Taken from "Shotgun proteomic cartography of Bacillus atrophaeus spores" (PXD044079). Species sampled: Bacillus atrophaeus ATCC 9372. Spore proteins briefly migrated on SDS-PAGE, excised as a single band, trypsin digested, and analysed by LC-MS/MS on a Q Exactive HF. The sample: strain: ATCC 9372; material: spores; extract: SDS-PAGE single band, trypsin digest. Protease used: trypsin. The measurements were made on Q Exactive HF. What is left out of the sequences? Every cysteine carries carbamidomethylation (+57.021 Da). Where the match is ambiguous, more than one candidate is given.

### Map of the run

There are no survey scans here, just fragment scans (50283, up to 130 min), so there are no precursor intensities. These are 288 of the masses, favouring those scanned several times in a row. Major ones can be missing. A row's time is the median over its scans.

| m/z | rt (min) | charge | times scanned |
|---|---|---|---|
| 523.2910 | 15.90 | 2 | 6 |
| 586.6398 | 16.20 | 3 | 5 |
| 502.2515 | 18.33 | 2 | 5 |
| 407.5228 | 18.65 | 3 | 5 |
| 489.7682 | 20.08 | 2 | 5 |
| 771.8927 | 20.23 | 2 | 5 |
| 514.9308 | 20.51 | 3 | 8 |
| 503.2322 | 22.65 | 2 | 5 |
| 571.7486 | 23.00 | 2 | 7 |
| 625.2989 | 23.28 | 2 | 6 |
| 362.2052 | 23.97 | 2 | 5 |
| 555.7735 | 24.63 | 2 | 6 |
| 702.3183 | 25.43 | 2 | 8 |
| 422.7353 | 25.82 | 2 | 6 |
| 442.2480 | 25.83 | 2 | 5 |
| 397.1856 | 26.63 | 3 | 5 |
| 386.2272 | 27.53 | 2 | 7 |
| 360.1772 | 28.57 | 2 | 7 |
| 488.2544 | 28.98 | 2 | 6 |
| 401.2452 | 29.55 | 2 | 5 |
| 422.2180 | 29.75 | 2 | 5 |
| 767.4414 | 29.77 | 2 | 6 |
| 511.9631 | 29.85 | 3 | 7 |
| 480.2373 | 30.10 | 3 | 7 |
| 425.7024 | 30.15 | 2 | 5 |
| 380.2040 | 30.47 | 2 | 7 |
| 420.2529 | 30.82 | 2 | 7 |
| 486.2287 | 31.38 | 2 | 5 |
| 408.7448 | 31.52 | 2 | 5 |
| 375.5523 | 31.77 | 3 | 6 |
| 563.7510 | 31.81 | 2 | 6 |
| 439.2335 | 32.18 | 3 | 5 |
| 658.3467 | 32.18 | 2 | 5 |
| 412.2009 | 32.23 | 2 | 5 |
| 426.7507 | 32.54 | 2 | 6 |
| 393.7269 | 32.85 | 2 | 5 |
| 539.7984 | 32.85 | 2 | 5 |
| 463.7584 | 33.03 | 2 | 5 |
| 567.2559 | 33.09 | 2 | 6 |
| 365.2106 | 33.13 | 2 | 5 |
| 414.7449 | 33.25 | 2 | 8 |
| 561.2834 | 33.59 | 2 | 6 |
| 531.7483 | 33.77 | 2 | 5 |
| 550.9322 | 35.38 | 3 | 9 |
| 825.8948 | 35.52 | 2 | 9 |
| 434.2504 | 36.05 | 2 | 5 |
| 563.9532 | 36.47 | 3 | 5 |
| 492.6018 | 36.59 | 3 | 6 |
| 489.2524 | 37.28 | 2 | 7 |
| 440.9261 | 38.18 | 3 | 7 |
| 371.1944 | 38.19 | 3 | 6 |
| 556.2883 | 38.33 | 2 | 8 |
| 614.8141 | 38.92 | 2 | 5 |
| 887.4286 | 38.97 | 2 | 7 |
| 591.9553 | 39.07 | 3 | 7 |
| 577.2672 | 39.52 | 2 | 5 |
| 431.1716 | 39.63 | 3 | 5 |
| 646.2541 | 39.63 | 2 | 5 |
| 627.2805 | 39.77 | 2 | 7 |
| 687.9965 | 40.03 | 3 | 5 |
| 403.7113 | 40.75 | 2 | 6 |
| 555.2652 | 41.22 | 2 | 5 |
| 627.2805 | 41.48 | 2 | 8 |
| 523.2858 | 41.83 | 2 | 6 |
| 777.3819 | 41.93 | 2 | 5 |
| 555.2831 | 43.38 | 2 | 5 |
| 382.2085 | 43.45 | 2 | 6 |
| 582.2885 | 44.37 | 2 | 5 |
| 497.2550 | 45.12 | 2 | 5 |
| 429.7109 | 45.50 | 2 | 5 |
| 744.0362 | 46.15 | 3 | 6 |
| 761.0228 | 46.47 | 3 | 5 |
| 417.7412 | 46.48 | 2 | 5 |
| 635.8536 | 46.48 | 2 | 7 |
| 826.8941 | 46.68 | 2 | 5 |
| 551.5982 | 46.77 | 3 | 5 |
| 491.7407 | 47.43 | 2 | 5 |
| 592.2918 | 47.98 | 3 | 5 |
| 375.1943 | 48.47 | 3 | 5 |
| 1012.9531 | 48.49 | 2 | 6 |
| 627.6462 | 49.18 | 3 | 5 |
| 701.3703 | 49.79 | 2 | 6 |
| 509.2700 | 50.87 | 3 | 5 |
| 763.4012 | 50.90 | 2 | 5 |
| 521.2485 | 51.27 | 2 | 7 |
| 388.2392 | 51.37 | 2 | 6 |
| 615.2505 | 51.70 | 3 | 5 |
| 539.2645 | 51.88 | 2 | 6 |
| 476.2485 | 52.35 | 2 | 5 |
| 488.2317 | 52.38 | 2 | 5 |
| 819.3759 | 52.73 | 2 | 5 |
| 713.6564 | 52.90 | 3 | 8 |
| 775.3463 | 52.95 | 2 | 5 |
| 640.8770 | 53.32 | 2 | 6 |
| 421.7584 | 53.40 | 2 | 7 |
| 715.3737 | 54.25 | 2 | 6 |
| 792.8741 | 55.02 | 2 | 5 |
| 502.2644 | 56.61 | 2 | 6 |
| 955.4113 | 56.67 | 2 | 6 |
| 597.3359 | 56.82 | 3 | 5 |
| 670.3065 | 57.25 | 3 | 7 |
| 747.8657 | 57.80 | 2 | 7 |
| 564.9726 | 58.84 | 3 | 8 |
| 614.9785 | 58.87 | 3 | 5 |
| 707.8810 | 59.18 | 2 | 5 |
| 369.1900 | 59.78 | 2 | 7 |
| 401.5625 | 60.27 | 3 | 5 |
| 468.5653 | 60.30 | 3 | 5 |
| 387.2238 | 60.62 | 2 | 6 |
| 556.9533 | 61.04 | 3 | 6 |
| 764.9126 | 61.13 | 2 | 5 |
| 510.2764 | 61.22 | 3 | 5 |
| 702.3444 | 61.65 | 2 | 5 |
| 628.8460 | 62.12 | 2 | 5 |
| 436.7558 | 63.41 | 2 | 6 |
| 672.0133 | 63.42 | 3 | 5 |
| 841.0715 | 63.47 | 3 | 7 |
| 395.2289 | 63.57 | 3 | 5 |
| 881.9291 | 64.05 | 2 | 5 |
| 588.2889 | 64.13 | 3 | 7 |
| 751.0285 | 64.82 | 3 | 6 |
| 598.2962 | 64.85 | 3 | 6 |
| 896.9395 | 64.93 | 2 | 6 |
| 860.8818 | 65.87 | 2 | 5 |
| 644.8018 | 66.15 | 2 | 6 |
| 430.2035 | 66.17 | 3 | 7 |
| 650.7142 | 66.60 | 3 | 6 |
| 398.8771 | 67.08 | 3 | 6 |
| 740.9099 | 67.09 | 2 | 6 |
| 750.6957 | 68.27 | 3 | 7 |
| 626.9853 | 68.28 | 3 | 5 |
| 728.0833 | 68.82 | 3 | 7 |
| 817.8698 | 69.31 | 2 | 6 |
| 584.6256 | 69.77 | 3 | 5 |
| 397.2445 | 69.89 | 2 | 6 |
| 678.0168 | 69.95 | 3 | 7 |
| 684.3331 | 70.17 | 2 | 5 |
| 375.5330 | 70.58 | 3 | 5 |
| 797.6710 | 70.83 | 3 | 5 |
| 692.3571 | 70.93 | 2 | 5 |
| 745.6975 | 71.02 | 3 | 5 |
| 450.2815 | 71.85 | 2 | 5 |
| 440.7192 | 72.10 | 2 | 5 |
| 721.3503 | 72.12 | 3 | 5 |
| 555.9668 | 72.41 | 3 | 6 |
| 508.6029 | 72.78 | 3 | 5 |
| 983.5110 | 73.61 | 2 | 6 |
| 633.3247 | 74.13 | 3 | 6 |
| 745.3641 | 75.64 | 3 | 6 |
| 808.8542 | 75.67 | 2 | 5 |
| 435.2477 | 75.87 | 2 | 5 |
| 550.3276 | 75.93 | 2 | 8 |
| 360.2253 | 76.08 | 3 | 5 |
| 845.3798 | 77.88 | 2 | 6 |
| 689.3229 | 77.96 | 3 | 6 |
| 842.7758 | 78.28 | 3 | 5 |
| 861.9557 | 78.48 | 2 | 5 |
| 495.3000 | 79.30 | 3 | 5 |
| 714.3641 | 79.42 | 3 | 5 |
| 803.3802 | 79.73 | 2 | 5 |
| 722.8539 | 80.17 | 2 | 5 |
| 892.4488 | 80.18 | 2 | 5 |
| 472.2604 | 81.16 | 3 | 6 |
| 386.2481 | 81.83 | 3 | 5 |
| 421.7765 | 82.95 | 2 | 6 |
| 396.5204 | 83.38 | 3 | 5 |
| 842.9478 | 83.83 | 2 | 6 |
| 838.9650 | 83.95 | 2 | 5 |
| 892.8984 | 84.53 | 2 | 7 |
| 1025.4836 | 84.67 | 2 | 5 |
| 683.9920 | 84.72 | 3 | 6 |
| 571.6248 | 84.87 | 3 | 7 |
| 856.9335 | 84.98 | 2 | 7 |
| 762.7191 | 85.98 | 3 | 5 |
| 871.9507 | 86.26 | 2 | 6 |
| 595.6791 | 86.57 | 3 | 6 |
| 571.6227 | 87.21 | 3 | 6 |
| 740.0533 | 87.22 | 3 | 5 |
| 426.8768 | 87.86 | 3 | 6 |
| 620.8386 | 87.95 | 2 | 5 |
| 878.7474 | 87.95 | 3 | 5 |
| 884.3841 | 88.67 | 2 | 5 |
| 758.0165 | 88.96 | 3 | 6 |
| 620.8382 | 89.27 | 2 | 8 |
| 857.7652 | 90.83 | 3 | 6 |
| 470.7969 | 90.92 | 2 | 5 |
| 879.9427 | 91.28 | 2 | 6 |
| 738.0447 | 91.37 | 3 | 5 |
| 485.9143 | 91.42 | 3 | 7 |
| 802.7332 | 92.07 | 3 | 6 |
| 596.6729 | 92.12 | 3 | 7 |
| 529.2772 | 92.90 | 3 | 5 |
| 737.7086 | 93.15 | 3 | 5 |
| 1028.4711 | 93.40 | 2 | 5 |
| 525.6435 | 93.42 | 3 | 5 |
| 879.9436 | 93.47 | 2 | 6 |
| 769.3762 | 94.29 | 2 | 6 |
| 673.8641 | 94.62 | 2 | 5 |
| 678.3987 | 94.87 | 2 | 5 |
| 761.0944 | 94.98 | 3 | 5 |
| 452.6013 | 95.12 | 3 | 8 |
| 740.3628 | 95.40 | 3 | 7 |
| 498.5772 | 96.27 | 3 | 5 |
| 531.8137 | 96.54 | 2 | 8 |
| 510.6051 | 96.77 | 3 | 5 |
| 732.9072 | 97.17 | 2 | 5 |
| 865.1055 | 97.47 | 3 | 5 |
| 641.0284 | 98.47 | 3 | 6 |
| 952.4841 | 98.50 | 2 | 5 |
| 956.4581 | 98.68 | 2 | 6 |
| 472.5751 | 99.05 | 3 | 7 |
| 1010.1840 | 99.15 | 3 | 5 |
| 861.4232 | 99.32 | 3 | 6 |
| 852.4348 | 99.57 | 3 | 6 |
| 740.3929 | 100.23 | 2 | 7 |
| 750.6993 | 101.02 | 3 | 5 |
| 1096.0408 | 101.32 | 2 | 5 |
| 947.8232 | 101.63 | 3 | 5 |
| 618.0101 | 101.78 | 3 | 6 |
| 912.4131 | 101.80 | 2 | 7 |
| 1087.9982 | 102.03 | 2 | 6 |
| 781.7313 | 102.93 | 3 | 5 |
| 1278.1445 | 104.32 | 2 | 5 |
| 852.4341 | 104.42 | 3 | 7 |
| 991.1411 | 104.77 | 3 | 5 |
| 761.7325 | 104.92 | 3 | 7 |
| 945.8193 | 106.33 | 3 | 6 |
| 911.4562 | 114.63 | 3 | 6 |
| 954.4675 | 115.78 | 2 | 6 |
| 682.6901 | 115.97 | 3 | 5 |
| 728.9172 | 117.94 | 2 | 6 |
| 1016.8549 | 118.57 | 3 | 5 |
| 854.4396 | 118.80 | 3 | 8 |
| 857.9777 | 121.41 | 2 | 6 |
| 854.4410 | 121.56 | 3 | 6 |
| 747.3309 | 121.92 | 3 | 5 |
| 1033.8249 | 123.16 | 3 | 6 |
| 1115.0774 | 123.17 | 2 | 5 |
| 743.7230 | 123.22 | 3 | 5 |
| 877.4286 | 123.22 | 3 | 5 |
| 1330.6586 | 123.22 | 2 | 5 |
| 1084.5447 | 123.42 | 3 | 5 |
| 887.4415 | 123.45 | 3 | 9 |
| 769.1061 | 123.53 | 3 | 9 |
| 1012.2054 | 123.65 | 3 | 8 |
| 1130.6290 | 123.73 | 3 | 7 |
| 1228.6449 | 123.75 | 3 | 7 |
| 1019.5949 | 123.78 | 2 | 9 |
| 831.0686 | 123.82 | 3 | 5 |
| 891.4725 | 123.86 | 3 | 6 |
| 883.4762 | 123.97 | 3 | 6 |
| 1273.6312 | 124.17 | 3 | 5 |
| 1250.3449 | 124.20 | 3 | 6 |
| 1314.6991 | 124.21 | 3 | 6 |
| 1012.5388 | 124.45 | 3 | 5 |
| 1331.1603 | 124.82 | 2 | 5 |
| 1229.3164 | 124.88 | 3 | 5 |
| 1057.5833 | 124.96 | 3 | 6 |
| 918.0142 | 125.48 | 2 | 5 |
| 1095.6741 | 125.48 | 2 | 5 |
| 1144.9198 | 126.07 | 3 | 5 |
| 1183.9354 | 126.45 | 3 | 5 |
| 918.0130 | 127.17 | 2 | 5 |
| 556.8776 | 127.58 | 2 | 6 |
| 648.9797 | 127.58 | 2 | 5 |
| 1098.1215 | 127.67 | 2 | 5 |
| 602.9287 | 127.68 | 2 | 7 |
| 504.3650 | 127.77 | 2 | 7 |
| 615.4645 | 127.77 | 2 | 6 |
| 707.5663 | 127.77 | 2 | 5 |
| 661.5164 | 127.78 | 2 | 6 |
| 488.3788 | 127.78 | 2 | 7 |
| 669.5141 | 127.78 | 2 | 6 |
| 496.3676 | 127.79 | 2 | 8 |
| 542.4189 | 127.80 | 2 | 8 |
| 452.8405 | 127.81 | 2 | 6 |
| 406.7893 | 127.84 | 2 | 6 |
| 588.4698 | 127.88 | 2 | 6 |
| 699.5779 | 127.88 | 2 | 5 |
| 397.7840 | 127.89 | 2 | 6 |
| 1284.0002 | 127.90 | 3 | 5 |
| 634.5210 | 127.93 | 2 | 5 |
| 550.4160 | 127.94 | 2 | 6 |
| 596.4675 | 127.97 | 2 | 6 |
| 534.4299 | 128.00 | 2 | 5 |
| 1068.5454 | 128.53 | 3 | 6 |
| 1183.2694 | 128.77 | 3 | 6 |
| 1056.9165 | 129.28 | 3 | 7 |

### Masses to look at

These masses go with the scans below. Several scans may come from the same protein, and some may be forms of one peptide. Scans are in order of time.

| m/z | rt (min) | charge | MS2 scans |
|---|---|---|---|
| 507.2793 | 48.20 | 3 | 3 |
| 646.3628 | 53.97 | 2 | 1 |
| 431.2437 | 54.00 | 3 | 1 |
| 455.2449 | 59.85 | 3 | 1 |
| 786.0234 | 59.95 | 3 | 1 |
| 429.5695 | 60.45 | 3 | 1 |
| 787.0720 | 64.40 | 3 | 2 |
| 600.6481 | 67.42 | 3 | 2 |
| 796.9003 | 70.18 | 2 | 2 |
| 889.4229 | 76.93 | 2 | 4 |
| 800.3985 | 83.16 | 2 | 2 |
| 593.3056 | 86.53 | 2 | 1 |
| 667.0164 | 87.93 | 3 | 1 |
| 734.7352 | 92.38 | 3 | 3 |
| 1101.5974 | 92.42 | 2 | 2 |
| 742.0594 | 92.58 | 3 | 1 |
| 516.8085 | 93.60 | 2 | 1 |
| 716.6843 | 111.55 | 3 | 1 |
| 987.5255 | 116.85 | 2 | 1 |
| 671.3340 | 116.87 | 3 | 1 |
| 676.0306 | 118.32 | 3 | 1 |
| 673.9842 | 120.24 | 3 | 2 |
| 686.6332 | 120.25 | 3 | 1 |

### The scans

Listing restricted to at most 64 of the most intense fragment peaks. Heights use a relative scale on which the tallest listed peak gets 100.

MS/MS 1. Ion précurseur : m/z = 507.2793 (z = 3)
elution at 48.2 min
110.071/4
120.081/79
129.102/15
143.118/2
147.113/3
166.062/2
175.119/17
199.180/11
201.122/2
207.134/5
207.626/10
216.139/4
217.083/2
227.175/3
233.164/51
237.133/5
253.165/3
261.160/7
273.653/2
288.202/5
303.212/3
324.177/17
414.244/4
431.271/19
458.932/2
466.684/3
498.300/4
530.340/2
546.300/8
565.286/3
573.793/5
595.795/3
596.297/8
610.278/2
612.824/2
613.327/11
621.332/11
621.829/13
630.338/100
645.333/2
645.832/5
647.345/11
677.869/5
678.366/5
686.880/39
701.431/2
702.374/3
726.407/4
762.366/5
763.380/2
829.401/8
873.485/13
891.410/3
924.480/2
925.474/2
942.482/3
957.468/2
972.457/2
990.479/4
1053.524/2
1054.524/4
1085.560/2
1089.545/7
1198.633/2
Likeliest peptide: FIIRVEDTDQKR
Posterior probability: 99%
Alternative assignments: none
Peak identities: 120.081 (immonium F), 175.119 (y_1), 199.180 (int. II-28), 207.626 (y_3-17^2+), 216.139 (y_3^2+), 217.083 (int. DT), 227.175 (int. II), 233.164 (a_2), 261.160 (b_2), 273.653 (y_4^2+), 303.212 (y_2), 324.177 (y_5^2+), 414.244 (y_3-17), 431.271 (y_3), 498.300 (int. IRVE), 530.340 (b_4), 546.300 (y_4), 565.286 (y_9-17^2+), 573.793 (y_9^2+), 621.332 (y_10-18^2+), 621.829 (y_10-17^2+), 630.338 (y_10^2+), 647.345 (y_5), 677.869 (y_11-18^2+), 678.366 (y_11-17^2+), 686.880 (y_11^2+), 762.366 (y_6), 873.485 (b_7), 891.410 (y_7), 972.457 (y_8-18), 990.479 (y_8), 1089.545 (b_9)

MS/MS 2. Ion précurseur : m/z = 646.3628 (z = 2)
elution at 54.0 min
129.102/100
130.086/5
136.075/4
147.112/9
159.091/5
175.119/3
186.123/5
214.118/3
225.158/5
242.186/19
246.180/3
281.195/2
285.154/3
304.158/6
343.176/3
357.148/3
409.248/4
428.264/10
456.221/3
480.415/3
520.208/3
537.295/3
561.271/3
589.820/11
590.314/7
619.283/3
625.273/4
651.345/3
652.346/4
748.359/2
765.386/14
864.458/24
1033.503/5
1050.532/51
Likeliest peptide: LKWVNNQYVK
Posterior probability: 99%
Alternative assignments: none
Peak identities: 129.102 (y_1-18), 130.086 (y_1-17), 136.075 (immonium Y), 147.112 (y_1), 159.091 (immonium W), 186.123 (int. VN-28), 214.118 (int. VN), 225.158 (b_2-17), 242.186 (b_2), 246.180 (y_2), 357.148 (int. NNQ), 409.248 (y_3), 428.264 (b_3), 456.221 (int. VNNQ), 537.295 (y_4), 589.820 (y_9^2+), 651.345 (y_5), 748.359 (y_6-17), 765.386 (y_6), 864.458 (y_7), 1033.503 (y_8-17), 1050.532 (y_8)

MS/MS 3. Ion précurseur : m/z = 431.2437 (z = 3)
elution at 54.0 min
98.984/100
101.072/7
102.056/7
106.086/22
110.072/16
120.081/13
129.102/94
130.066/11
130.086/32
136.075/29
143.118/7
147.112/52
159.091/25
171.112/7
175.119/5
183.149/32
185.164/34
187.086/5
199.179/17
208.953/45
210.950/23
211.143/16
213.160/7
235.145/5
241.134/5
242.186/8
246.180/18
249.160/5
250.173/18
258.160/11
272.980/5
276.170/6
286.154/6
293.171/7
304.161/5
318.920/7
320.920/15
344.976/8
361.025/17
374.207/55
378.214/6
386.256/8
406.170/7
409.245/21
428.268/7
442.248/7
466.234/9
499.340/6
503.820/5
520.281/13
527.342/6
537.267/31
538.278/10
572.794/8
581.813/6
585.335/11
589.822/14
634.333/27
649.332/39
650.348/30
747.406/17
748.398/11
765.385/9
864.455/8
The same neutral mass as scan 2, in a different charge state and at about the same time. The peaks in common include that scan's b_2, b_3, y_1, y_2, y_3, y_6, y_7 and y_9^2+.
Likeliest peptide: LKWVNNQYVK
Posterior probability: 99%
Alternative assignments: none
Peak identities: 101.072 (immonium Q), 129.102 (y_1-18), 130.086 (y_1-17), 136.075 (immonium Y), 147.112 (y_1), 159.091 (immonium W), 242.186 (b_2), 246.180 (y_2), 378.214 (b_6^2+), 406.170 (int. NQY), 409.245 (y_3), 428.268 (b_3), 442.248 (b_7^2+), 499.340 (a_4), 520.281 (y_4-17), 527.342 (b_4), 589.822 (y_9^2+), 765.385 (y_6), 864.455 (y_7)

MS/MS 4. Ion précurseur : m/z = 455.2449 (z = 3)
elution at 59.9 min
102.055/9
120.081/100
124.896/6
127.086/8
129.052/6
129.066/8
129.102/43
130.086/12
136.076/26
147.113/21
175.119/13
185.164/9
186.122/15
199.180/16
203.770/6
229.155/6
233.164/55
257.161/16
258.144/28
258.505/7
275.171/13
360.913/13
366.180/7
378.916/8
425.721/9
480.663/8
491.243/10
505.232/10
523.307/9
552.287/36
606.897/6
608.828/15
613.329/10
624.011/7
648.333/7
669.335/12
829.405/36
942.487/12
Compared with scan 1, the neutral mass is about 156.10 Da lighter. Shifted by that mass, divided by the ion's charge: that scan's y_2 to 147.113 (y_1 here), y_3 to 275.171 (y_2 here), y_5 to 491.243 (y_4 here), y_10^2+ to 552.287 (y_9^2+ here), y_11^2+ to 608.828 (y_10^2+ here).
Likeliest peptide: FIIRVEDTDQK
Posterior probability: 99%
Alternative assignments: none
Peak identities: 102.055 (immonium E), 120.081 (immonium F), 129.102 (y_1-18), 130.086 (y_1-17), 147.113 (y_1), 233.164 (a_2), 257.161 (b_4-17^2+), 258.144 (y_2-17), 275.171 (y_2), 491.243 (y_4), 552.287 (y_9^2+), 608.828 (y_10^2+)

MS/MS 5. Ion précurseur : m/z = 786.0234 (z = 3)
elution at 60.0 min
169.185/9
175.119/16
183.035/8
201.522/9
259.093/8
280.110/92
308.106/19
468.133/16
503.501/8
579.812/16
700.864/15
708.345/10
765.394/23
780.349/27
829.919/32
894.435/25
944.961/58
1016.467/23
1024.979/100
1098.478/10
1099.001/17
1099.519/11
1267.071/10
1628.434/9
Likeliest peptide: CFCTEEELEKEREEQIAR
Posterior probability: 90%
Alternative assignments: none
Peak identities: 175.119 (y_1), 259.093 (int. EE), 280.110 (a_2), 308.106 (b_2), 468.133 (b_3), 579.812 (y_9^2+), 765.394 (y_12^2+), 780.349 (parent-17^3+), 829.919 (y_13^2+), 894.435 (y_14^2+), 944.961 (y_15^2+), 1016.467 (y_16-17^2+), 1024.979 (y_16^2+)

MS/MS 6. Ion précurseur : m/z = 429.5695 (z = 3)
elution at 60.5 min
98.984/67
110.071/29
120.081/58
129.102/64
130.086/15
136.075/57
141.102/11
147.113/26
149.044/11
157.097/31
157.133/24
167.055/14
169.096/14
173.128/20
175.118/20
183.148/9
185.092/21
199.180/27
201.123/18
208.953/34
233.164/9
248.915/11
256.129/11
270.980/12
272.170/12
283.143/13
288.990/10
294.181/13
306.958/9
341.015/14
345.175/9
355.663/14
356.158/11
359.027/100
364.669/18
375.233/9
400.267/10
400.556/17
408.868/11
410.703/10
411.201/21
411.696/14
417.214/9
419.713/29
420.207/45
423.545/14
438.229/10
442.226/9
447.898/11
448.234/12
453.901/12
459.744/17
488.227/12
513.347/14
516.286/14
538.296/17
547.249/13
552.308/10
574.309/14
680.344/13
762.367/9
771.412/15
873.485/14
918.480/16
Likeliest peptide: SPALFDMHKLK
Posterior probability: 99%
Alternative assignments: none
Peak identities: 110.071 (immonium H), 120.081 (immonium F), 129.102 (y_1-18), 130.086 (y_1-17), 147.113 (y_1), 157.097 (a_2), 185.092 (b_2), 256.129 (b_3), 400.556 (y_10^3+), 459.744 (y_7^2+), 516.286 (b_5), 771.412 (y_6), 918.480 (y_7)

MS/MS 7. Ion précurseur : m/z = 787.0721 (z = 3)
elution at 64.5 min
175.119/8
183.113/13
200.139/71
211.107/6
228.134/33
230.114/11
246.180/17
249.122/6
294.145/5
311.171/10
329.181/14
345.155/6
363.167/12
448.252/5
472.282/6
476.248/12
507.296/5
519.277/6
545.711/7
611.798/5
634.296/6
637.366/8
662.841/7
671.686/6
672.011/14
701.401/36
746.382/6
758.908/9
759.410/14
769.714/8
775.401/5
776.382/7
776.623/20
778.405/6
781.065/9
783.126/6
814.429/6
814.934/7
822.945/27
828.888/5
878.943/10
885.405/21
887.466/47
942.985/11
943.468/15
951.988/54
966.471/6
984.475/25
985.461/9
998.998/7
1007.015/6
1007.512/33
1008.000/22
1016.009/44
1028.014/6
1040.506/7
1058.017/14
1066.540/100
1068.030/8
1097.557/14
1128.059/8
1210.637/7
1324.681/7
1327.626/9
Likeliest peptide: NLTQEEQDQFLAEGRKPSIR
Posterior probability: 99%
Alternative assignments: none
Peak identities: 175.119 (y_1), 200.139 (a_2), 211.107 (b_2-17), 228.134 (b_2), 230.114 (int. TQ), 311.171 (b_3-18), 329.181 (b_3), 472.282 (y_4), 507.296 (y_9^2+), 637.366 (y_11^2+), 701.401 (y_12^2+), 758.908 (y_13^2+), 759.410 (y_13^2+ isotope), 781.065 (parent-18^3+), 814.429 (y_14-17^2+), 814.934 (y_14-17^2+ isotope), 822.945 (y_14^2+), 878.943 (y_15-17^2+), 887.466 (y_15^2+), 942.985 (y_16-18^2+), 943.468 (y_16-17^2+), 951.988 (y_16^2+), 984.475 (b_17-17^2+), 1007.015 (y_17-18^2+), 1007.512 (y_17-17^2+), 1016.009 (y_17^2+), 1058.017 (y_18-17^2+), 1066.540 (y_18^2+)

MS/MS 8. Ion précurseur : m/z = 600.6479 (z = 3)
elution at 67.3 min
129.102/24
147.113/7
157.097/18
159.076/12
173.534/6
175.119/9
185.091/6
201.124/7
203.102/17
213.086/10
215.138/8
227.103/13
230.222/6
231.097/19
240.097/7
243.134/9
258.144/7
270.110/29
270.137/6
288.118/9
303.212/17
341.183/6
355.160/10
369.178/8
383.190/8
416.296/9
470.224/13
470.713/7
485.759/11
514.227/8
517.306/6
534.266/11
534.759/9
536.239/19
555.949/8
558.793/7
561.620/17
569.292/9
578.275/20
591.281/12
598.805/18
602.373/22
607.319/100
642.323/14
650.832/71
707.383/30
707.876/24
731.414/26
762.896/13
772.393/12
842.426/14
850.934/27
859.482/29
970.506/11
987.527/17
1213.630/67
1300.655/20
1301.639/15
Likeliest peptide: VGTELSPEQQEWIRK
Posterior probability: 99%
Alternative assignments: none
Peak identities: 129.102 (a_2), 147.113 (y_1), 157.097 (b_2), 159.076 (int. GT), 185.091 (int. SP), 201.124 (int. LS), 203.102 (int. TE-28), 213.086 (int. TE-18), 215.138 (int. EL-28), 227.103 (int. PE), 231.097 (int. TE), 243.134 (int. EL), 258.144 (b_3), 270.110 (int. GTE-18), 288.118 (int. GTE), 303.212 (y_2), 355.160 (int. PEQ), 369.178 (b_4-18), 416.296 (y_3), 485.759 (y_7-17^2+), 558.793 (y_8^2+), 569.292 (b_6-18), 598.805 (y_9-17^2+), 602.373 (y_4), 607.319 (y_9^2+), 642.323 (y_10-17^2+), 650.832 (y_10^2+), 707.383 (y_11^2+), 731.414 (y_5), 762.896 (y_12-18^2+), 842.426 (y_14-17^2+), 850.934 (y_14^2+), 859.482 (y_6), 970.506 (y_7-17), 987.527 (y_7), 1213.630 (y_9), 1300.655 (y_10)

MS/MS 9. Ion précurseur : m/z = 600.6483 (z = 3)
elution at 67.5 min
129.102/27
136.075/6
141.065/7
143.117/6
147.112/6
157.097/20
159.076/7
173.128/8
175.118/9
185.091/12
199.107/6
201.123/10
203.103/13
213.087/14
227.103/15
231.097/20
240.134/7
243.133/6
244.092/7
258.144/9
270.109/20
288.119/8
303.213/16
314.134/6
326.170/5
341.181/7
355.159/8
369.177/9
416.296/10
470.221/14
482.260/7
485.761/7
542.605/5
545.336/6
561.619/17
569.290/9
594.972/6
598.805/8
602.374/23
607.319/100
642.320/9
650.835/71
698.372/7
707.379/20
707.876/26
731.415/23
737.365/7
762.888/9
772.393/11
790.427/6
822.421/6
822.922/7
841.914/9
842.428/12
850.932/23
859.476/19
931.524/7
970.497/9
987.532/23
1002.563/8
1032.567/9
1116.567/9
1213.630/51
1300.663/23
Same precursor as scan 8 and at about the same time. The peaks in common include that scan's y_6, y_7, y_9, y_9^2+, y_10, y_10^2+, y_11^2+ and y_14^2+.
Likeliest peptide: VGTELSPEQQEWIRK
Posterior probability: 99%
Alternative assignments: none
Peak identities: 129.102 (a_2), 141.065 (int. GT-18), 147.112 (y_1), 157.097 (b_2), 159.076 (int. GT), 173.128 (int. LS-28), 185.091 (int. SP), 199.107 (int. PE-28), 201.123 (int. LS), 203.103 (int. TE-28), 213.087 (int. TE-18), 227.103 (int. PE), 231.097 (int. TE), 240.134 (b_3-18), 243.133 (int. EL), 258.144 (b_3), 270.109 (int. GTE-18), 288.119 (int. GTE), 303.213 (y_2), 314.134 (int. SPE), 355.159 (int. PEQ), 369.177 (b_4-18), 416.296 (y_3), 482.260 (b_5-18), 485.761 (y_7-17^2+), 569.290 (b_6-18), 594.972 (parent-17^3+), 598.805 (y_9-17^2+), 602.374 (y_4), 607.319 (y_9^2+), 642.320 (y_10-17^2+), 650.835 (y_10^2+), 698.372 (y_11-18^2+), 707.379 (y_11^2+), 707.876 (y_11^2+ isotope), 731.415 (y_5), 762.888 (y_12-18^2+), 822.421 (y_13^2+), 822.922 (y_13^2+ isotope), 842.428 (y_14-17^2+), 850.932 (y_14^2+), 859.476 (y_6), 970.497 (y_7-17), 987.532 (y_7), 1116.567 (y_8), 1213.630 (y_9), 1300.663 (y_10)

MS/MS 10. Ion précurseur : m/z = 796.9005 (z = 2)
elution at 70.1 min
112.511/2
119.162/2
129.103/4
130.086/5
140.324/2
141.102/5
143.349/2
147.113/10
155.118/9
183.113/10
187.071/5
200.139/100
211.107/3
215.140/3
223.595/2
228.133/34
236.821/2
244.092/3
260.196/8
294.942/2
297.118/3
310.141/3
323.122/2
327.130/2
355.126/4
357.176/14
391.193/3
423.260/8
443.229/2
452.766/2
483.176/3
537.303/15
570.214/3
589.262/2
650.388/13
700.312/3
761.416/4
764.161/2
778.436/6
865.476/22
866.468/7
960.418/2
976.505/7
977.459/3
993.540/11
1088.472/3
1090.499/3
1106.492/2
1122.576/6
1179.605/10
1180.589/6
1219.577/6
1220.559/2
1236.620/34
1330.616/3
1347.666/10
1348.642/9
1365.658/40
Likeliest peptide: NIEGGEQSQLNYLK
Posterior probability: 99%
Alternative assignments: none
Peak identities: 129.103 (y_1-18), 130.086 (y_1-17), 147.113 (y_1), 187.071 (int. EG), 200.139 (a_2), 211.107 (b_2-17), 228.133 (b_2), 244.092 (int. EGG), 260.196 (y_2), 357.176 (b_3), 423.260 (y_3), 537.303 (y_4), 650.388 (y_5), 761.416 (y_6-17), 778.436 (y_6), 865.476 (y_7), 976.505 (y_8-17), 993.540 (y_8), 1122.576 (y_9), 1179.605 (y_10), 1236.620 (y_11), 1348.642 (y_12-17), 1365.658 (y_12)

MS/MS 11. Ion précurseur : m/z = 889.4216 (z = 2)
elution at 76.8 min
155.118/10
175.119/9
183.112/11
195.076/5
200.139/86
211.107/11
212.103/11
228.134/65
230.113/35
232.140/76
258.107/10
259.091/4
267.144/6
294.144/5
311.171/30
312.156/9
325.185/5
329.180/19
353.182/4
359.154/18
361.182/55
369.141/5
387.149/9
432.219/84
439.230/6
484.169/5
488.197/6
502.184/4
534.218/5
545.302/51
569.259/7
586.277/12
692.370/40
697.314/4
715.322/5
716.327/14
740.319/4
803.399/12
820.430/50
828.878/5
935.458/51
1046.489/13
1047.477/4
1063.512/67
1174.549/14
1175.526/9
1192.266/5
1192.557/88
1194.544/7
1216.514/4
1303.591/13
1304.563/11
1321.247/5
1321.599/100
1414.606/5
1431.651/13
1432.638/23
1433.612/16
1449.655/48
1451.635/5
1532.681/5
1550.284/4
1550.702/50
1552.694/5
Relative to scan 7, the neutral mass is about 581.37 Da lighter. The peaks in common include scan 7's b_2, b_3 and y_1.
Likeliest peptide: NLTQEEQDQFLAEGR
Posterior probability: 99%
Alternative assignments: none
Peak identities: 175.119 (y_1), 200.139 (a_2), 211.107 (b_2-17), 212.103 (int. TQ-18), 228.134 (b_2), 230.113 (int. TQ), 232.140 (y_2), 258.107 (int. QE), 259.091 (int. EE), 311.171 (b_3-18), 312.156 (b_3-17), 329.180 (b_3), 359.154 (int. TQE), 361.182 (y_3), 369.141 (int. QEE-18), 387.149 (int. QEE), 432.219 (y_4), 439.230 (b_4-18), 488.197 (int. TQEE), 545.302 (y_5), 569.259 (b_5-17), 586.277 (b_5), 692.370 (y_6), 697.314 (b_6-18), 715.322 (b_6), 716.327 (y_12-18^2+), 803.399 (y_7-17), 820.430 (y_7), 935.458 (y_8), 1046.489 (y_9-17), 1063.512 (y_9), 1174.549 (y_10-18), 1175.526 (y_10-17), 1192.557 (y_10), 1216.514 (b_10-17), 1303.591 (y_11-18), 1304.563 (y_11-17), 1321.599 (y_11), 1431.651 (y_12-18), 1432.638 (y_12-17), 1449.655 (y_12), 1532.681 (y_13-18), 1550.702 (y_13)

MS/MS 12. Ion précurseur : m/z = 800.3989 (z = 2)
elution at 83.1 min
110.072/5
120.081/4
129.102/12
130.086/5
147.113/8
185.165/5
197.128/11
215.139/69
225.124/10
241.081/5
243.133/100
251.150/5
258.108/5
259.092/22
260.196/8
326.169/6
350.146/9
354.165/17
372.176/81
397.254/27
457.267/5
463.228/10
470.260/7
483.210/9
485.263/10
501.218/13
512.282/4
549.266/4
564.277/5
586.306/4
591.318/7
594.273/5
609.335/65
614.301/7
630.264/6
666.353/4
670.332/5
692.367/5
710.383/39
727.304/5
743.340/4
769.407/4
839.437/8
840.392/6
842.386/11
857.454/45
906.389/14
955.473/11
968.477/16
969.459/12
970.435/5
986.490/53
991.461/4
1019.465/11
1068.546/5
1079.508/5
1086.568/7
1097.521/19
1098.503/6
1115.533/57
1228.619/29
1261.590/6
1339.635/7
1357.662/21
Likeliest peptide: LEELEEFTPDHIK
Posterior probability: 99%
Alternative assignments: none
Peak identities: 110.072 (immonium H), 120.081 (immonium F), 129.102 (y_1-18), 130.086 (y_1-17), 147.113 (y_1), 215.139 (a_2), 225.124 (b_2-18), 241.081 (int. EE-18), 243.133 (b_2), 251.150 (int. HI), 259.092 (int. EE), 260.196 (y_2), 350.146 (int. PDH), 354.165 (b_3-18), 372.176 (b_3), 397.254 (y_3), 457.267 (a_4), 463.228 (int. PDHI), 485.263 (b_4), 501.218 (int. EELE), 512.282 (y_4), 549.266 (y_9-18^2+), 586.306 (a_5), 591.318 (y_5-18), 609.335 (y_5), 614.301 (b_5), 670.332 (y_11-18^2+), 692.367 (y_6-18), 710.383 (y_6), 743.340 (b_6), 839.437 (y_7-18), 857.454 (y_7), 968.477 (y_8-18), 969.459 (y_8-17), 986.490 (y_8), 991.461 (b_8), 1097.521 (y_9-18), 1098.503 (y_9-17), 1115.533 (y_9), 1228.619 (y_10), 1357.662 (y_11)

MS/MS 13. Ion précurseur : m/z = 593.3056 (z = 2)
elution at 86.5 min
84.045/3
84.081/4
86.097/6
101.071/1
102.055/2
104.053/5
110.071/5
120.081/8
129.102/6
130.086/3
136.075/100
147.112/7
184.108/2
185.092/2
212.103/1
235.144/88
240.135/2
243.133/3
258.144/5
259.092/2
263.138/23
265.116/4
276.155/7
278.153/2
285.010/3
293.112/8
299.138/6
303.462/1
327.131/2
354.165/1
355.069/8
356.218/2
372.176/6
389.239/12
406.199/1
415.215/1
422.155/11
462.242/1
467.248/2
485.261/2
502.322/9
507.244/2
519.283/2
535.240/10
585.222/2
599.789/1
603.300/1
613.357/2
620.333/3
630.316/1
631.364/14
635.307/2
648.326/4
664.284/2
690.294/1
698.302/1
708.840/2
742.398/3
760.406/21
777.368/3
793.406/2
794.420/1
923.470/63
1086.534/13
Likeliest peptide: VYYEELLEK
Posterior probability: 99%
Alternative assignments: none
Peak identities: 84.045 (immonium E-18), 84.081 (immonium K-17), 86.097 (immonium L/I), 102.055 (immonium E), 129.102 (y_1-18), 130.086 (y_1-17), 136.075 (immonium Y), 147.112 (y_1), 235.144 (a_2), 243.133 (int. EL), 258.144 (y_2-18), 259.092 (int. EE), 263.138 (b_2), 265.116 (int. YE-28), 276.155 (y_2), 293.112 (int. YE), 299.138 (int. YY-28), 327.131 (int. YY), 354.165 (int. EEL-18), 356.218 (int. ELL), 372.176 (int. EEL), 389.239 (y_3), 422.155 (int. YEE), 462.242 (y_7^2+), 485.261 (int. EELL), 502.322 (y_4), 535.240 (int. YEEL), 585.222 (int. YYEE), 613.357 (y_5-18), 631.364 (y_5), 742.398 (y_6-18), 760.406 (y_6), 923.470 (y_7), 1086.534 (y_8)

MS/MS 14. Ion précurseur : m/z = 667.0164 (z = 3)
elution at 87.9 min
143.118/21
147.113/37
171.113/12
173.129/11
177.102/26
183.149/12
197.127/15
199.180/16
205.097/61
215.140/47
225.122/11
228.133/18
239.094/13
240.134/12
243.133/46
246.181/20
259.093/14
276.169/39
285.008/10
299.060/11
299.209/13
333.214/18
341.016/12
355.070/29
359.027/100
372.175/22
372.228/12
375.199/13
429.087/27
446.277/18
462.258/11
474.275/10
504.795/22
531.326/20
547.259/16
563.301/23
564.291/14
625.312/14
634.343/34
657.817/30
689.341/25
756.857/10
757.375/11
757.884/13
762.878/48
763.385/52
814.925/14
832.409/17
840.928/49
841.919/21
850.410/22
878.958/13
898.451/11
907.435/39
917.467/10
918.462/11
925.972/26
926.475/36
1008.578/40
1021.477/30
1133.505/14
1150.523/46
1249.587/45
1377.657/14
Likeliest peptide: FGLGVFKVENGSEATESVK via the M+1 peak
Posterior probability: 90%
Alternative assignments: none
Peak identities: 143.118 (int. GL-28), 147.113 (y_1), 171.113 (int. GL), 177.102 (a_2), 205.097 (b_2), 228.133 (int. GLG), 246.181 (y_2), 276.169 (int. FK), 333.214 (y_3), 375.199 (b_4), 446.277 (a_5), 462.258 (y_4), 474.275 (b_5), 563.301 (y_5), 634.343 (y_6), 689.341 (y_13^2+), 762.878 (y_14^2+), 763.385 (y_7), 832.409 (y_8-18), 840.928 (y_16^2+), 850.410 (y_8), 907.435 (y_9), 917.467 (b_18-18^2+), 925.972 (y_18^2+), 926.475 (b_18^2+), 1021.477 (y_10), 1133.505 (y_11-17), 1150.523 (y_11), 1249.587 (y_12)

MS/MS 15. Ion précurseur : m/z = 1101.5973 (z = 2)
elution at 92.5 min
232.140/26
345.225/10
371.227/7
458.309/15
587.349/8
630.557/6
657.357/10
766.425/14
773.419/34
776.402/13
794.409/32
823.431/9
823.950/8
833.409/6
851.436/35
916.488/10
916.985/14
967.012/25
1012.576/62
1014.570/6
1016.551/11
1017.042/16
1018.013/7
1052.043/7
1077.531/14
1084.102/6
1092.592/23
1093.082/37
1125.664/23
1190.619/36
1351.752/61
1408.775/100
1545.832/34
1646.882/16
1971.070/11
Likeliest peptide: VAVTGQTHGPELPQSIELIGR
Posterior probability: 99%
Alternative assignments: none
Peak identities: 232.140 (y_2), 345.225 (y_3), 371.227 (b_4), 458.309 (y_4), 587.349 (y_5), 657.357 (b_7), 766.425 (a_8), 773.419 (y_14^2+), 776.402 (b_8-18), 794.409 (b_8), 823.950 (y_15^2+), 851.436 (b_9), 916.488 (y_17^2+), 916.985 (y_17^2+ isotope), 967.012 (y_18^2+), 1012.576 (y_9), 1016.551 (y_19^2+), 1052.043 (y_20^2+), 1077.531 (b_11), 1092.592 (parent-18^2+), 1093.082 (parent-17^2+), 1125.664 (y_10), 1190.619 (b_12), 1351.752 (y_12), 1408.775 (y_13), 1545.832 (y_14), 1646.882 (y_15), 1971.070 (b_19)

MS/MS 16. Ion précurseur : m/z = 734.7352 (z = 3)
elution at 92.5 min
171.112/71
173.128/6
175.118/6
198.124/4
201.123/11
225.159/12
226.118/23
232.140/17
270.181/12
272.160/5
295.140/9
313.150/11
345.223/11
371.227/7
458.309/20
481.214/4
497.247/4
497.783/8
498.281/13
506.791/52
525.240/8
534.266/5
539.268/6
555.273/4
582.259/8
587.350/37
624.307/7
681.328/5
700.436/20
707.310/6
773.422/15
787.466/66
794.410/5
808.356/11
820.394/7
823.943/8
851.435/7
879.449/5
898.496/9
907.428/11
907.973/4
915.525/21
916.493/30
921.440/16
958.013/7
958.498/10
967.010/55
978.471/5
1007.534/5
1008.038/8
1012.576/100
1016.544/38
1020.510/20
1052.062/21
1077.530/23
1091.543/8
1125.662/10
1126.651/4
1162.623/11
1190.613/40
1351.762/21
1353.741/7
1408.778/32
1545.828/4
The same neutral mass as scan 15, at another charge and at about the same time. The peaks in common include scan 15's y_13, y_14, y_14^2+, y_15^2+, y_17^2+, y_18^2+, y_19^2+ and y_20^2+.
Likeliest peptide: VAVTGQTHGPELPQSIELIGR
Posterior probability: 99%
Alternative assignments: none
Peak identities: 171.112 (b_2), 173.128 (int. VT-28), 175.118 (y_1), 198.124 (int. PQ-28), 201.123 (int. VT), 226.118 (int. PQ), 232.140 (y_2), 270.181 (b_3), 272.160 (int. AVT), 295.140 (int. PQS-18), 313.150 (int. PQS), 345.223 (y_3), 371.227 (b_4), 458.309 (y_4), 497.783 (y_9-18^2+), 498.281 (y_9-17^2+), 506.791 (y_9^2+), 539.268 (b_11^2+), 555.273 (int. PQSIE), 587.350 (y_5), 700.436 (y_6), 773.422 (y_14^2+), 787.466 (y_7), 794.410 (b_8), 823.943 (y_15^2+), 851.435 (b_9), 898.496 (y_8-17), 907.973 (y_17-17^2+), 915.525 (y_8), 916.493 (y_17^2+), 958.498 (y_18-17^2+), 967.010 (y_18^2+), 1007.534 (y_19-18^2+), 1008.038 (y_19-17^2+), 1012.576 (y_9), 1016.544 (y_19^2+), 1052.062 (y_20^2+), 1077.530 (b_11), 1125.662 (y_10), 1162.623 (a_12), 1190.613 (b_12), 1351.762 (y_12), 1408.778 (y_13), 1545.828 (y_14)

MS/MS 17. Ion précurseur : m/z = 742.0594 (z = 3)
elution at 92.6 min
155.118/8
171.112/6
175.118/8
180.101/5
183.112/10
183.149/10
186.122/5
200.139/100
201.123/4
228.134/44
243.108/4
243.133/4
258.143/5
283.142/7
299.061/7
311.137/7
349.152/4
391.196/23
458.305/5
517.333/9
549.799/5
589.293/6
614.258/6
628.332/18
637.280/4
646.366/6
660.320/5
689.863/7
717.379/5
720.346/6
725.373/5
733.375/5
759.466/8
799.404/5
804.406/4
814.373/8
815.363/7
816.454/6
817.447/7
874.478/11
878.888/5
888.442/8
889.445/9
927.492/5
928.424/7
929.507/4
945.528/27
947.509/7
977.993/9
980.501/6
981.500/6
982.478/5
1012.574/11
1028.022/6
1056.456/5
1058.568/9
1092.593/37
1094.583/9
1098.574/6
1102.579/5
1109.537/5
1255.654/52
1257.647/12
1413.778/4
Likeliest peptide: VAVTGQTHGPELPQSIELIGR plus a sodium ion in place of a proton (+21.982 Da), site not determined
Posterior probability: 40%
Alternative assignments: none
Peak identities: 171.112 (b_2), 175.118 (y_1), 458.305 (y_4), 977.993 (y_18^2+), 1012.574 (y_9)

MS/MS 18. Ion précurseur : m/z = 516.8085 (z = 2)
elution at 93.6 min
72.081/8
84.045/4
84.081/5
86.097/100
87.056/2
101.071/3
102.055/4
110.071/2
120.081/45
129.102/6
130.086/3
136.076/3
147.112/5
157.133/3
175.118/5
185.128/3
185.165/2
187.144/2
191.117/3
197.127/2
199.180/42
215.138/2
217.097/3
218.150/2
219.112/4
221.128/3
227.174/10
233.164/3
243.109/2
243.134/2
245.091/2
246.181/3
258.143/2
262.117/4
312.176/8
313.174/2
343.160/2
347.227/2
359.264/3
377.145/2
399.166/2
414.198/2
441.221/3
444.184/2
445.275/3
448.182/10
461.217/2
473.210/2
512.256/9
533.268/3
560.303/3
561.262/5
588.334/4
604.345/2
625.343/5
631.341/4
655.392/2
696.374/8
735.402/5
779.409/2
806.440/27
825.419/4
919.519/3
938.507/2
Likeliest peptide: IIAFNDIVK
Posterior probability: 99%
Alternative assignments: none
Peak identities: 72.081 (immonium V), 84.081 (immonium K-17), 86.097 (immonium L/I), 87.056 (immonium N), 120.081 (immonium F), 129.102 (y_1-18), 130.086 (y_1-17), 147.112 (y_1), 157.133 (int. IA-28), 185.128 (int. IA), 191.117 (int. AF-28), 199.180 (a_2), 219.112 (int. AF), 227.174 (b_2), 246.181 (y_2), 343.160 (int. NDI), 359.264 (y_3), 377.145 (int. FND), 445.275 (b_4), 448.182 (int. AFND), 588.334 (y_5), 735.402 (y_6), 806.440 (y_7), 919.519 (y_8)
Likely interfering peptide: FNQAFIEAIAEHR [z=3] - 175.118 (y_1), 262.117 (b_2), 312.176 (y_2), 441.221 (y_3), 512.256 (y_4), 625.343 (y_5), 696.374 (y_6), 825.419 (y_7), 938.507 (y_8)

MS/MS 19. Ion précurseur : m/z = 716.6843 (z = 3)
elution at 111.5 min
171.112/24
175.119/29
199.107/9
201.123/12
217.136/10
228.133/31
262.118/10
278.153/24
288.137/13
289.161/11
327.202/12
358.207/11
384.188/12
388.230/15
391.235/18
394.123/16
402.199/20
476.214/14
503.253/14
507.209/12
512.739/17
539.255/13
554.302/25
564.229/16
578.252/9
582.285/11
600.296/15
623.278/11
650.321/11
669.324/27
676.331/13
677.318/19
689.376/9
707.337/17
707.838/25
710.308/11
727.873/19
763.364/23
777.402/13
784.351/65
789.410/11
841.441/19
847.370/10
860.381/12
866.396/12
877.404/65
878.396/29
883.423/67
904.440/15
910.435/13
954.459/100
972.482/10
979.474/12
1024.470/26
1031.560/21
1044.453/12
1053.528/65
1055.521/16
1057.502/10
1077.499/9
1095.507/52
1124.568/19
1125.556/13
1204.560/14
Likeliest peptide: KDGTPTYNFAVAVDDYLMK
Posterior probability: 99%
Alternative assignments: none
Peak identities: 171.112 (int. AV), 199.107 (int. TP), 262.118 (int. NF), 278.153 (y_2), 384.188 (b_4-18), 391.235 (y_3), 394.123 (int. DDY), 402.199 (b_4), 476.214 (int. PTYN), 507.209 (int. DDYL), 512.739 (b_9^2+), 539.255 (b_10-18^2+), 554.302 (y_4), 582.285 (b_6-18), 600.296 (b_6), 623.278 (int. PTYNF), 669.324 (y_5), 763.364 (b_7), 784.351 (y_6), 860.381 (b_8-17), 866.396 (y_7-17), 877.404 (b_8), 883.423 (y_7), 954.459 (y_8), 1024.470 (b_9), 1053.528 (y_9), 1077.499 (b_10-18), 1095.507 (b_10), 1124.568 (y_10)

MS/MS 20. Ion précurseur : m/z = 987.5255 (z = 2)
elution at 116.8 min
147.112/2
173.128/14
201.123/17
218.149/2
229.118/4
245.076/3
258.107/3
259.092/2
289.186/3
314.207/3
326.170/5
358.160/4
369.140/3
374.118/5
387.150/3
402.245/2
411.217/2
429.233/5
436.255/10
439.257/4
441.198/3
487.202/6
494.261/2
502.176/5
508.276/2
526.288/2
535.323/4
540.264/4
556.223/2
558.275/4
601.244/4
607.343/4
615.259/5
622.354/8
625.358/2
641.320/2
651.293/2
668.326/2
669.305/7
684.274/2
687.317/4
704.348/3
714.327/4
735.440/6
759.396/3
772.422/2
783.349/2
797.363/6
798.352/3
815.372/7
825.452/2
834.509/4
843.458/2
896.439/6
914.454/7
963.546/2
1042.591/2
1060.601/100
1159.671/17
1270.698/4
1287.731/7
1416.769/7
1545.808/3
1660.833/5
Likeliest peptide: TVLDEEQVPEVLSVFAAK
Posterior probability: 99%
Alternative assignments: none
Peak identities: 147.112 (y_1), 173.128 (a_2), 201.123 (b_2), 218.149 (y_2), 229.118 (int. LD), 245.076 (int. DE), 258.107 (int. EQ), 259.092 (int. EE), 289.186 (y_3), 314.207 (b_3), 326.170 (int. VPE), 358.160 (int. LDE), 369.140 (int. EEQ-18), 374.118 (int. DEE), 387.150 (int. EEQ), 429.233 (b_4), 436.255 (y_4), 439.257 (int. PEVL), 487.202 (int. LDEE), 502.176 (int. DEEQ), 526.288 (int. PEVLS), 535.323 (y_5), 540.264 (b_5-18), 558.275 (b_5), 622.354 (y_6), 625.358 (int. PEVLSV), 669.305 (b_6-18), 687.317 (b_6), 735.440 (y_7), 797.363 (b_7-18), 798.352 (b_7-17), 815.372 (b_7), 834.509 (y_8), 896.439 (b_8-18), 963.546 (y_9), 1042.591 (y_10-18), 1060.601 (y_10), 1159.671 (y_11), 1270.698 (y_12-17), 1287.731 (y_12), 1416.769 (y_13), 1545.808 (y_14), 1660.833 (y_15)

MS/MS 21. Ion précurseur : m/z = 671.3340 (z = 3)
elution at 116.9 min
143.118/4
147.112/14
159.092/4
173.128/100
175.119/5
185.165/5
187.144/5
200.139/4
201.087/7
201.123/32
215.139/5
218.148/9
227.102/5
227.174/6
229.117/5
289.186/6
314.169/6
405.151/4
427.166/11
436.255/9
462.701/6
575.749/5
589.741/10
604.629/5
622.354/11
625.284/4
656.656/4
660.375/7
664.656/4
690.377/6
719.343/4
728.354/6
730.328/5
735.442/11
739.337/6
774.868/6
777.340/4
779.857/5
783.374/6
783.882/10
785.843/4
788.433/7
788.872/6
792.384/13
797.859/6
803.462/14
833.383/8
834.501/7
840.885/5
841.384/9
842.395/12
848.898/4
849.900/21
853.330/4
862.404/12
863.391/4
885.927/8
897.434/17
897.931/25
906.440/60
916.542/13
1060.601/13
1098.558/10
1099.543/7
Compared with scan 20, the neutral mass is about 37.94 Da heavier. The peaks in common include that scan's y_1, y_2, y_3, y_4, y_6, y_7, y_8 and y_10. Shifted by that mass: scan 20's b_7 to 853.330.
Likeliest peptide: TVLDEEQVPEVLSVFAAK with a calcium ion in place of two protons (+37.947 Da) (unlocalised)
Posterior probability: 90%
Alternative assignments: none
Peak identities: 147.112 (y_1), 173.128 (a_2), 200.139 (y_2-18), 201.123 (b_2), 218.148 (y_2), 227.102 (int. PE), 229.117 (int. LD), 289.186 (y_3), 436.255 (y_4), 604.629 (y_16^3+), 622.354 (y_6), 719.343 (y_13-17^2+), 735.442 (y_7), 783.374 (y_14-18^2+), 783.882 (y_14-18^2+ isotope), 792.384 (y_14^2+), 834.501 (y_8), 840.885 (y_15-18^2+), 841.384 (y_15-17^2+), 849.900 (y_15^2+), 853.330 (b_7), 897.434 (y_16-18^2+), 897.931 (y_16-17^2+), 906.440 (y_16^2+), 1060.601 (y_10)

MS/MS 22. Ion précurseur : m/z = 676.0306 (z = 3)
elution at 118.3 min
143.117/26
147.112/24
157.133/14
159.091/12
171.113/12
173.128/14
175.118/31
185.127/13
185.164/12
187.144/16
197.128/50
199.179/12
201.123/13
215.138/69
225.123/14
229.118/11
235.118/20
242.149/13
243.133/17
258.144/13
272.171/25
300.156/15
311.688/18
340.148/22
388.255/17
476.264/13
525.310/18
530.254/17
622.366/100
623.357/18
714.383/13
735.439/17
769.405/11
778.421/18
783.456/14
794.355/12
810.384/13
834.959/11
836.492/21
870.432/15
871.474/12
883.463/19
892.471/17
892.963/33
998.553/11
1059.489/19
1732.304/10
Likeliest peptide: ELDLEQVVELTLPHLQK with a sodium ion in place of a proton (+21.982 Da); the site is not settled
Posterior probability: 90%
Alternative assignments: none
Peak identities: 147.112 (y_1), 201.123 (int. LD-28), 215.138 (a_2), 225.123 (b_2-18), 229.118 (int. LD), 235.118 (int. PH), 242.149 (int. LQ), 243.133 (b_2), 258.144 (y_2-17), 311.688 (y_5^2+), 340.148 (b_3-18), 388.255 (y_3), 525.310 (y_4), 622.366 (y_5), 735.439 (y_6), 769.405 (y_13-18^2+), 778.421 (y_13^2+), 834.959 (y_14^2+), 836.492 (y_7), 883.463 (y_15-18^2+), 892.471 (y_15^2+), 1059.489 (b_9-18)

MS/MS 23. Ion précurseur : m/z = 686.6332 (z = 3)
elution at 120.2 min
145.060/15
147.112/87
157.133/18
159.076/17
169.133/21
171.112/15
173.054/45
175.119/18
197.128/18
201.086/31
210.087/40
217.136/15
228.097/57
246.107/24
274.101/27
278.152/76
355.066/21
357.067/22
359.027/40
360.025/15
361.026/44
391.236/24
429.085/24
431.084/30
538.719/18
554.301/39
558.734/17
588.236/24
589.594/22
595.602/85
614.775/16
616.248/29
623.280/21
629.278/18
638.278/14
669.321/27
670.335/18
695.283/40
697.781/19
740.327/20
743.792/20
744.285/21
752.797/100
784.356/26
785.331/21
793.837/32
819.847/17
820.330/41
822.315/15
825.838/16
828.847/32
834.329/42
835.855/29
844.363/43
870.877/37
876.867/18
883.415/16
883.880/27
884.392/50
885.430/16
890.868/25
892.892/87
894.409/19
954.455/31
Likeliest peptide: unidentified

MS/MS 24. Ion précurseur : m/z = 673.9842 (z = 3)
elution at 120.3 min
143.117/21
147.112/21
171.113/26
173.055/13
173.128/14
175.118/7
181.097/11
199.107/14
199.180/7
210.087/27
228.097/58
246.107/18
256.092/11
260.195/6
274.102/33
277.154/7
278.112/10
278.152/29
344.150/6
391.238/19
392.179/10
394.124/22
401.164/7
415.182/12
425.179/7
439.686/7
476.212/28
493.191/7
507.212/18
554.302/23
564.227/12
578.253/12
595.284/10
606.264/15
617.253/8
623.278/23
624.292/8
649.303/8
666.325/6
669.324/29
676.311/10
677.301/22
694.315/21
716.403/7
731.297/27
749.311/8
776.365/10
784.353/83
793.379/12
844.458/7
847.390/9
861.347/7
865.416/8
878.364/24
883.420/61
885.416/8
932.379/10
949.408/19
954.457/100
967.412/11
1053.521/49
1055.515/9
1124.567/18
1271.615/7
Relative to scan 19, the neutral mass is about 128.10 Da lighter. The peaks in common include that scan's y_3, y_4, y_5, y_6, y_7, y_8, y_9 and y_10. Shifted by that mass: scan 19's b_4 to 274.102 (b_3 here), b_8 to 749.311 (b_7 here), b_10 to 967.412 (b_9 here).
Likeliest peptide: DGTPTYNFAVAVDDYLMK
Posterior probability: 99%
Alternative assignments: none
Peak identities: 143.117 (int. AV-28), 147.112 (y_1), 171.113 (int. AV), 173.055 (b_2), 181.097 (int. TP-18), 199.107 (int. TP), 246.107 (a_3), 256.092 (b_3-18), 274.102 (b_3), 277.154 (int. YL), 278.112 (int. YN), 278.152 (y_2), 391.238 (y_3), 392.179 (int. DYL), 394.124 (int. DDY), 401.164 (int. AVDD), 425.179 (int. YNF), 476.212 (int. PTYN), 493.191 (int. VDDY), 554.302 (y_4), 617.253 (b_6-18), 623.278 (int. PTYNF), 669.324 (y_5), 694.315 (int. PTYNFA), 731.297 (b_7-18), 749.311 (b_7), 784.353 (y_6), 865.416 (y_7-18), 878.364 (b_8-18), 883.420 (y_7), 949.408 (b_9-18), 954.457 (y_8), 967.412 (b_9), 1053.521 (y_9), 1124.567 (y_10), 1271.615 (y_11)

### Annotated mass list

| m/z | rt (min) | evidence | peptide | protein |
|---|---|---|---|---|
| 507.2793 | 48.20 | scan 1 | FIIRVEDTDQKR | gltX |
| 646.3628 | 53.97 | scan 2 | LKWVNNQYVK | gltX |
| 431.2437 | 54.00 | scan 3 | LKWVNNQYVK | gltX |
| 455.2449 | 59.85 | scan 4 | FIIRVEDTDQK | gltX |
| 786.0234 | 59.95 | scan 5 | CFCTEEELEKEREEQIAR | gltX |
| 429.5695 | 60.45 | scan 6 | SPALFDMHKLK | gltX |
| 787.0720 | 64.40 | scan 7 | NLTQEEQDQFLAEGRKPSIR | gltX |
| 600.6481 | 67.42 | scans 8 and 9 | VGTELSPEQQEWIRK | gltX |
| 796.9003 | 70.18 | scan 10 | NIEGGEQSQLNYLK | gltX |
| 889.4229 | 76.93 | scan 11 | NLTQEEQDQFLAEGR | gltX |
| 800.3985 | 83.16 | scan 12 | LEELEEFTPDHIK | gltX |
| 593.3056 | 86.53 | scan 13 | VYYEELLEK | gltX |
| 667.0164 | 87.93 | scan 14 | FGLGVFKVENGSEATESVK via the M+1 peak | Glyoxal/methylglyoxal reductase (A0ABM5M157) |
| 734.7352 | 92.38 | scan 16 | VAVTGQTHGPELPQSIELIGR | gltX |
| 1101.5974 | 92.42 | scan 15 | VAVTGQTHGPELPQSIELIGR | gltX |
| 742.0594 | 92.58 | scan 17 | VAVTGQTHGPELPQSIELIGR and a sodium ion in place of a proton (+21.982 Da), position not fixed by the fragments (only a guess) | gltX, if the peptide is right |
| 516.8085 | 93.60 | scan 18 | IIAFNDIVK | gltX |
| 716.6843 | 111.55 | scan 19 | KDGTPTYNFAVAVDDYLMK | gltX |
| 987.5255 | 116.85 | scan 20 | TVLDEEQVPEVLSVFAAK | gltX |
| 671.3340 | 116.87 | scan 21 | TVLDEEQVPEVLSVFAAK + a calcium ion in place of two protons (+37.947 Da) (site open) | gltX |
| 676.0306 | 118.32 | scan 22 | ELDLEQVVELTLPHLQK with a sodium ion in place of a proton (+21.982 Da) (unlocalised) | gltX |
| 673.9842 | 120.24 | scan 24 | DGTPTYNFAVAVDDYLMK | gltX |
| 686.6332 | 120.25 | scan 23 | unknown | - |

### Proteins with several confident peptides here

- Scans 1, 2, 3, 4, 5, 6, 7, 8, 9, 10, 11, 12, 13, 15, 16, 18, 19, 20, 21, 22 and 24: 17 peptides of Glutamate--tRNA ligase (gltX, A0ABN3ZL38). These scans cover residues 39-64, 94-102, 108-125, 137-156, 164-172, 190-208, 312-347, 351-365, 400-430 and 453-473 of its 483 residues. Scan 17 may belong here too.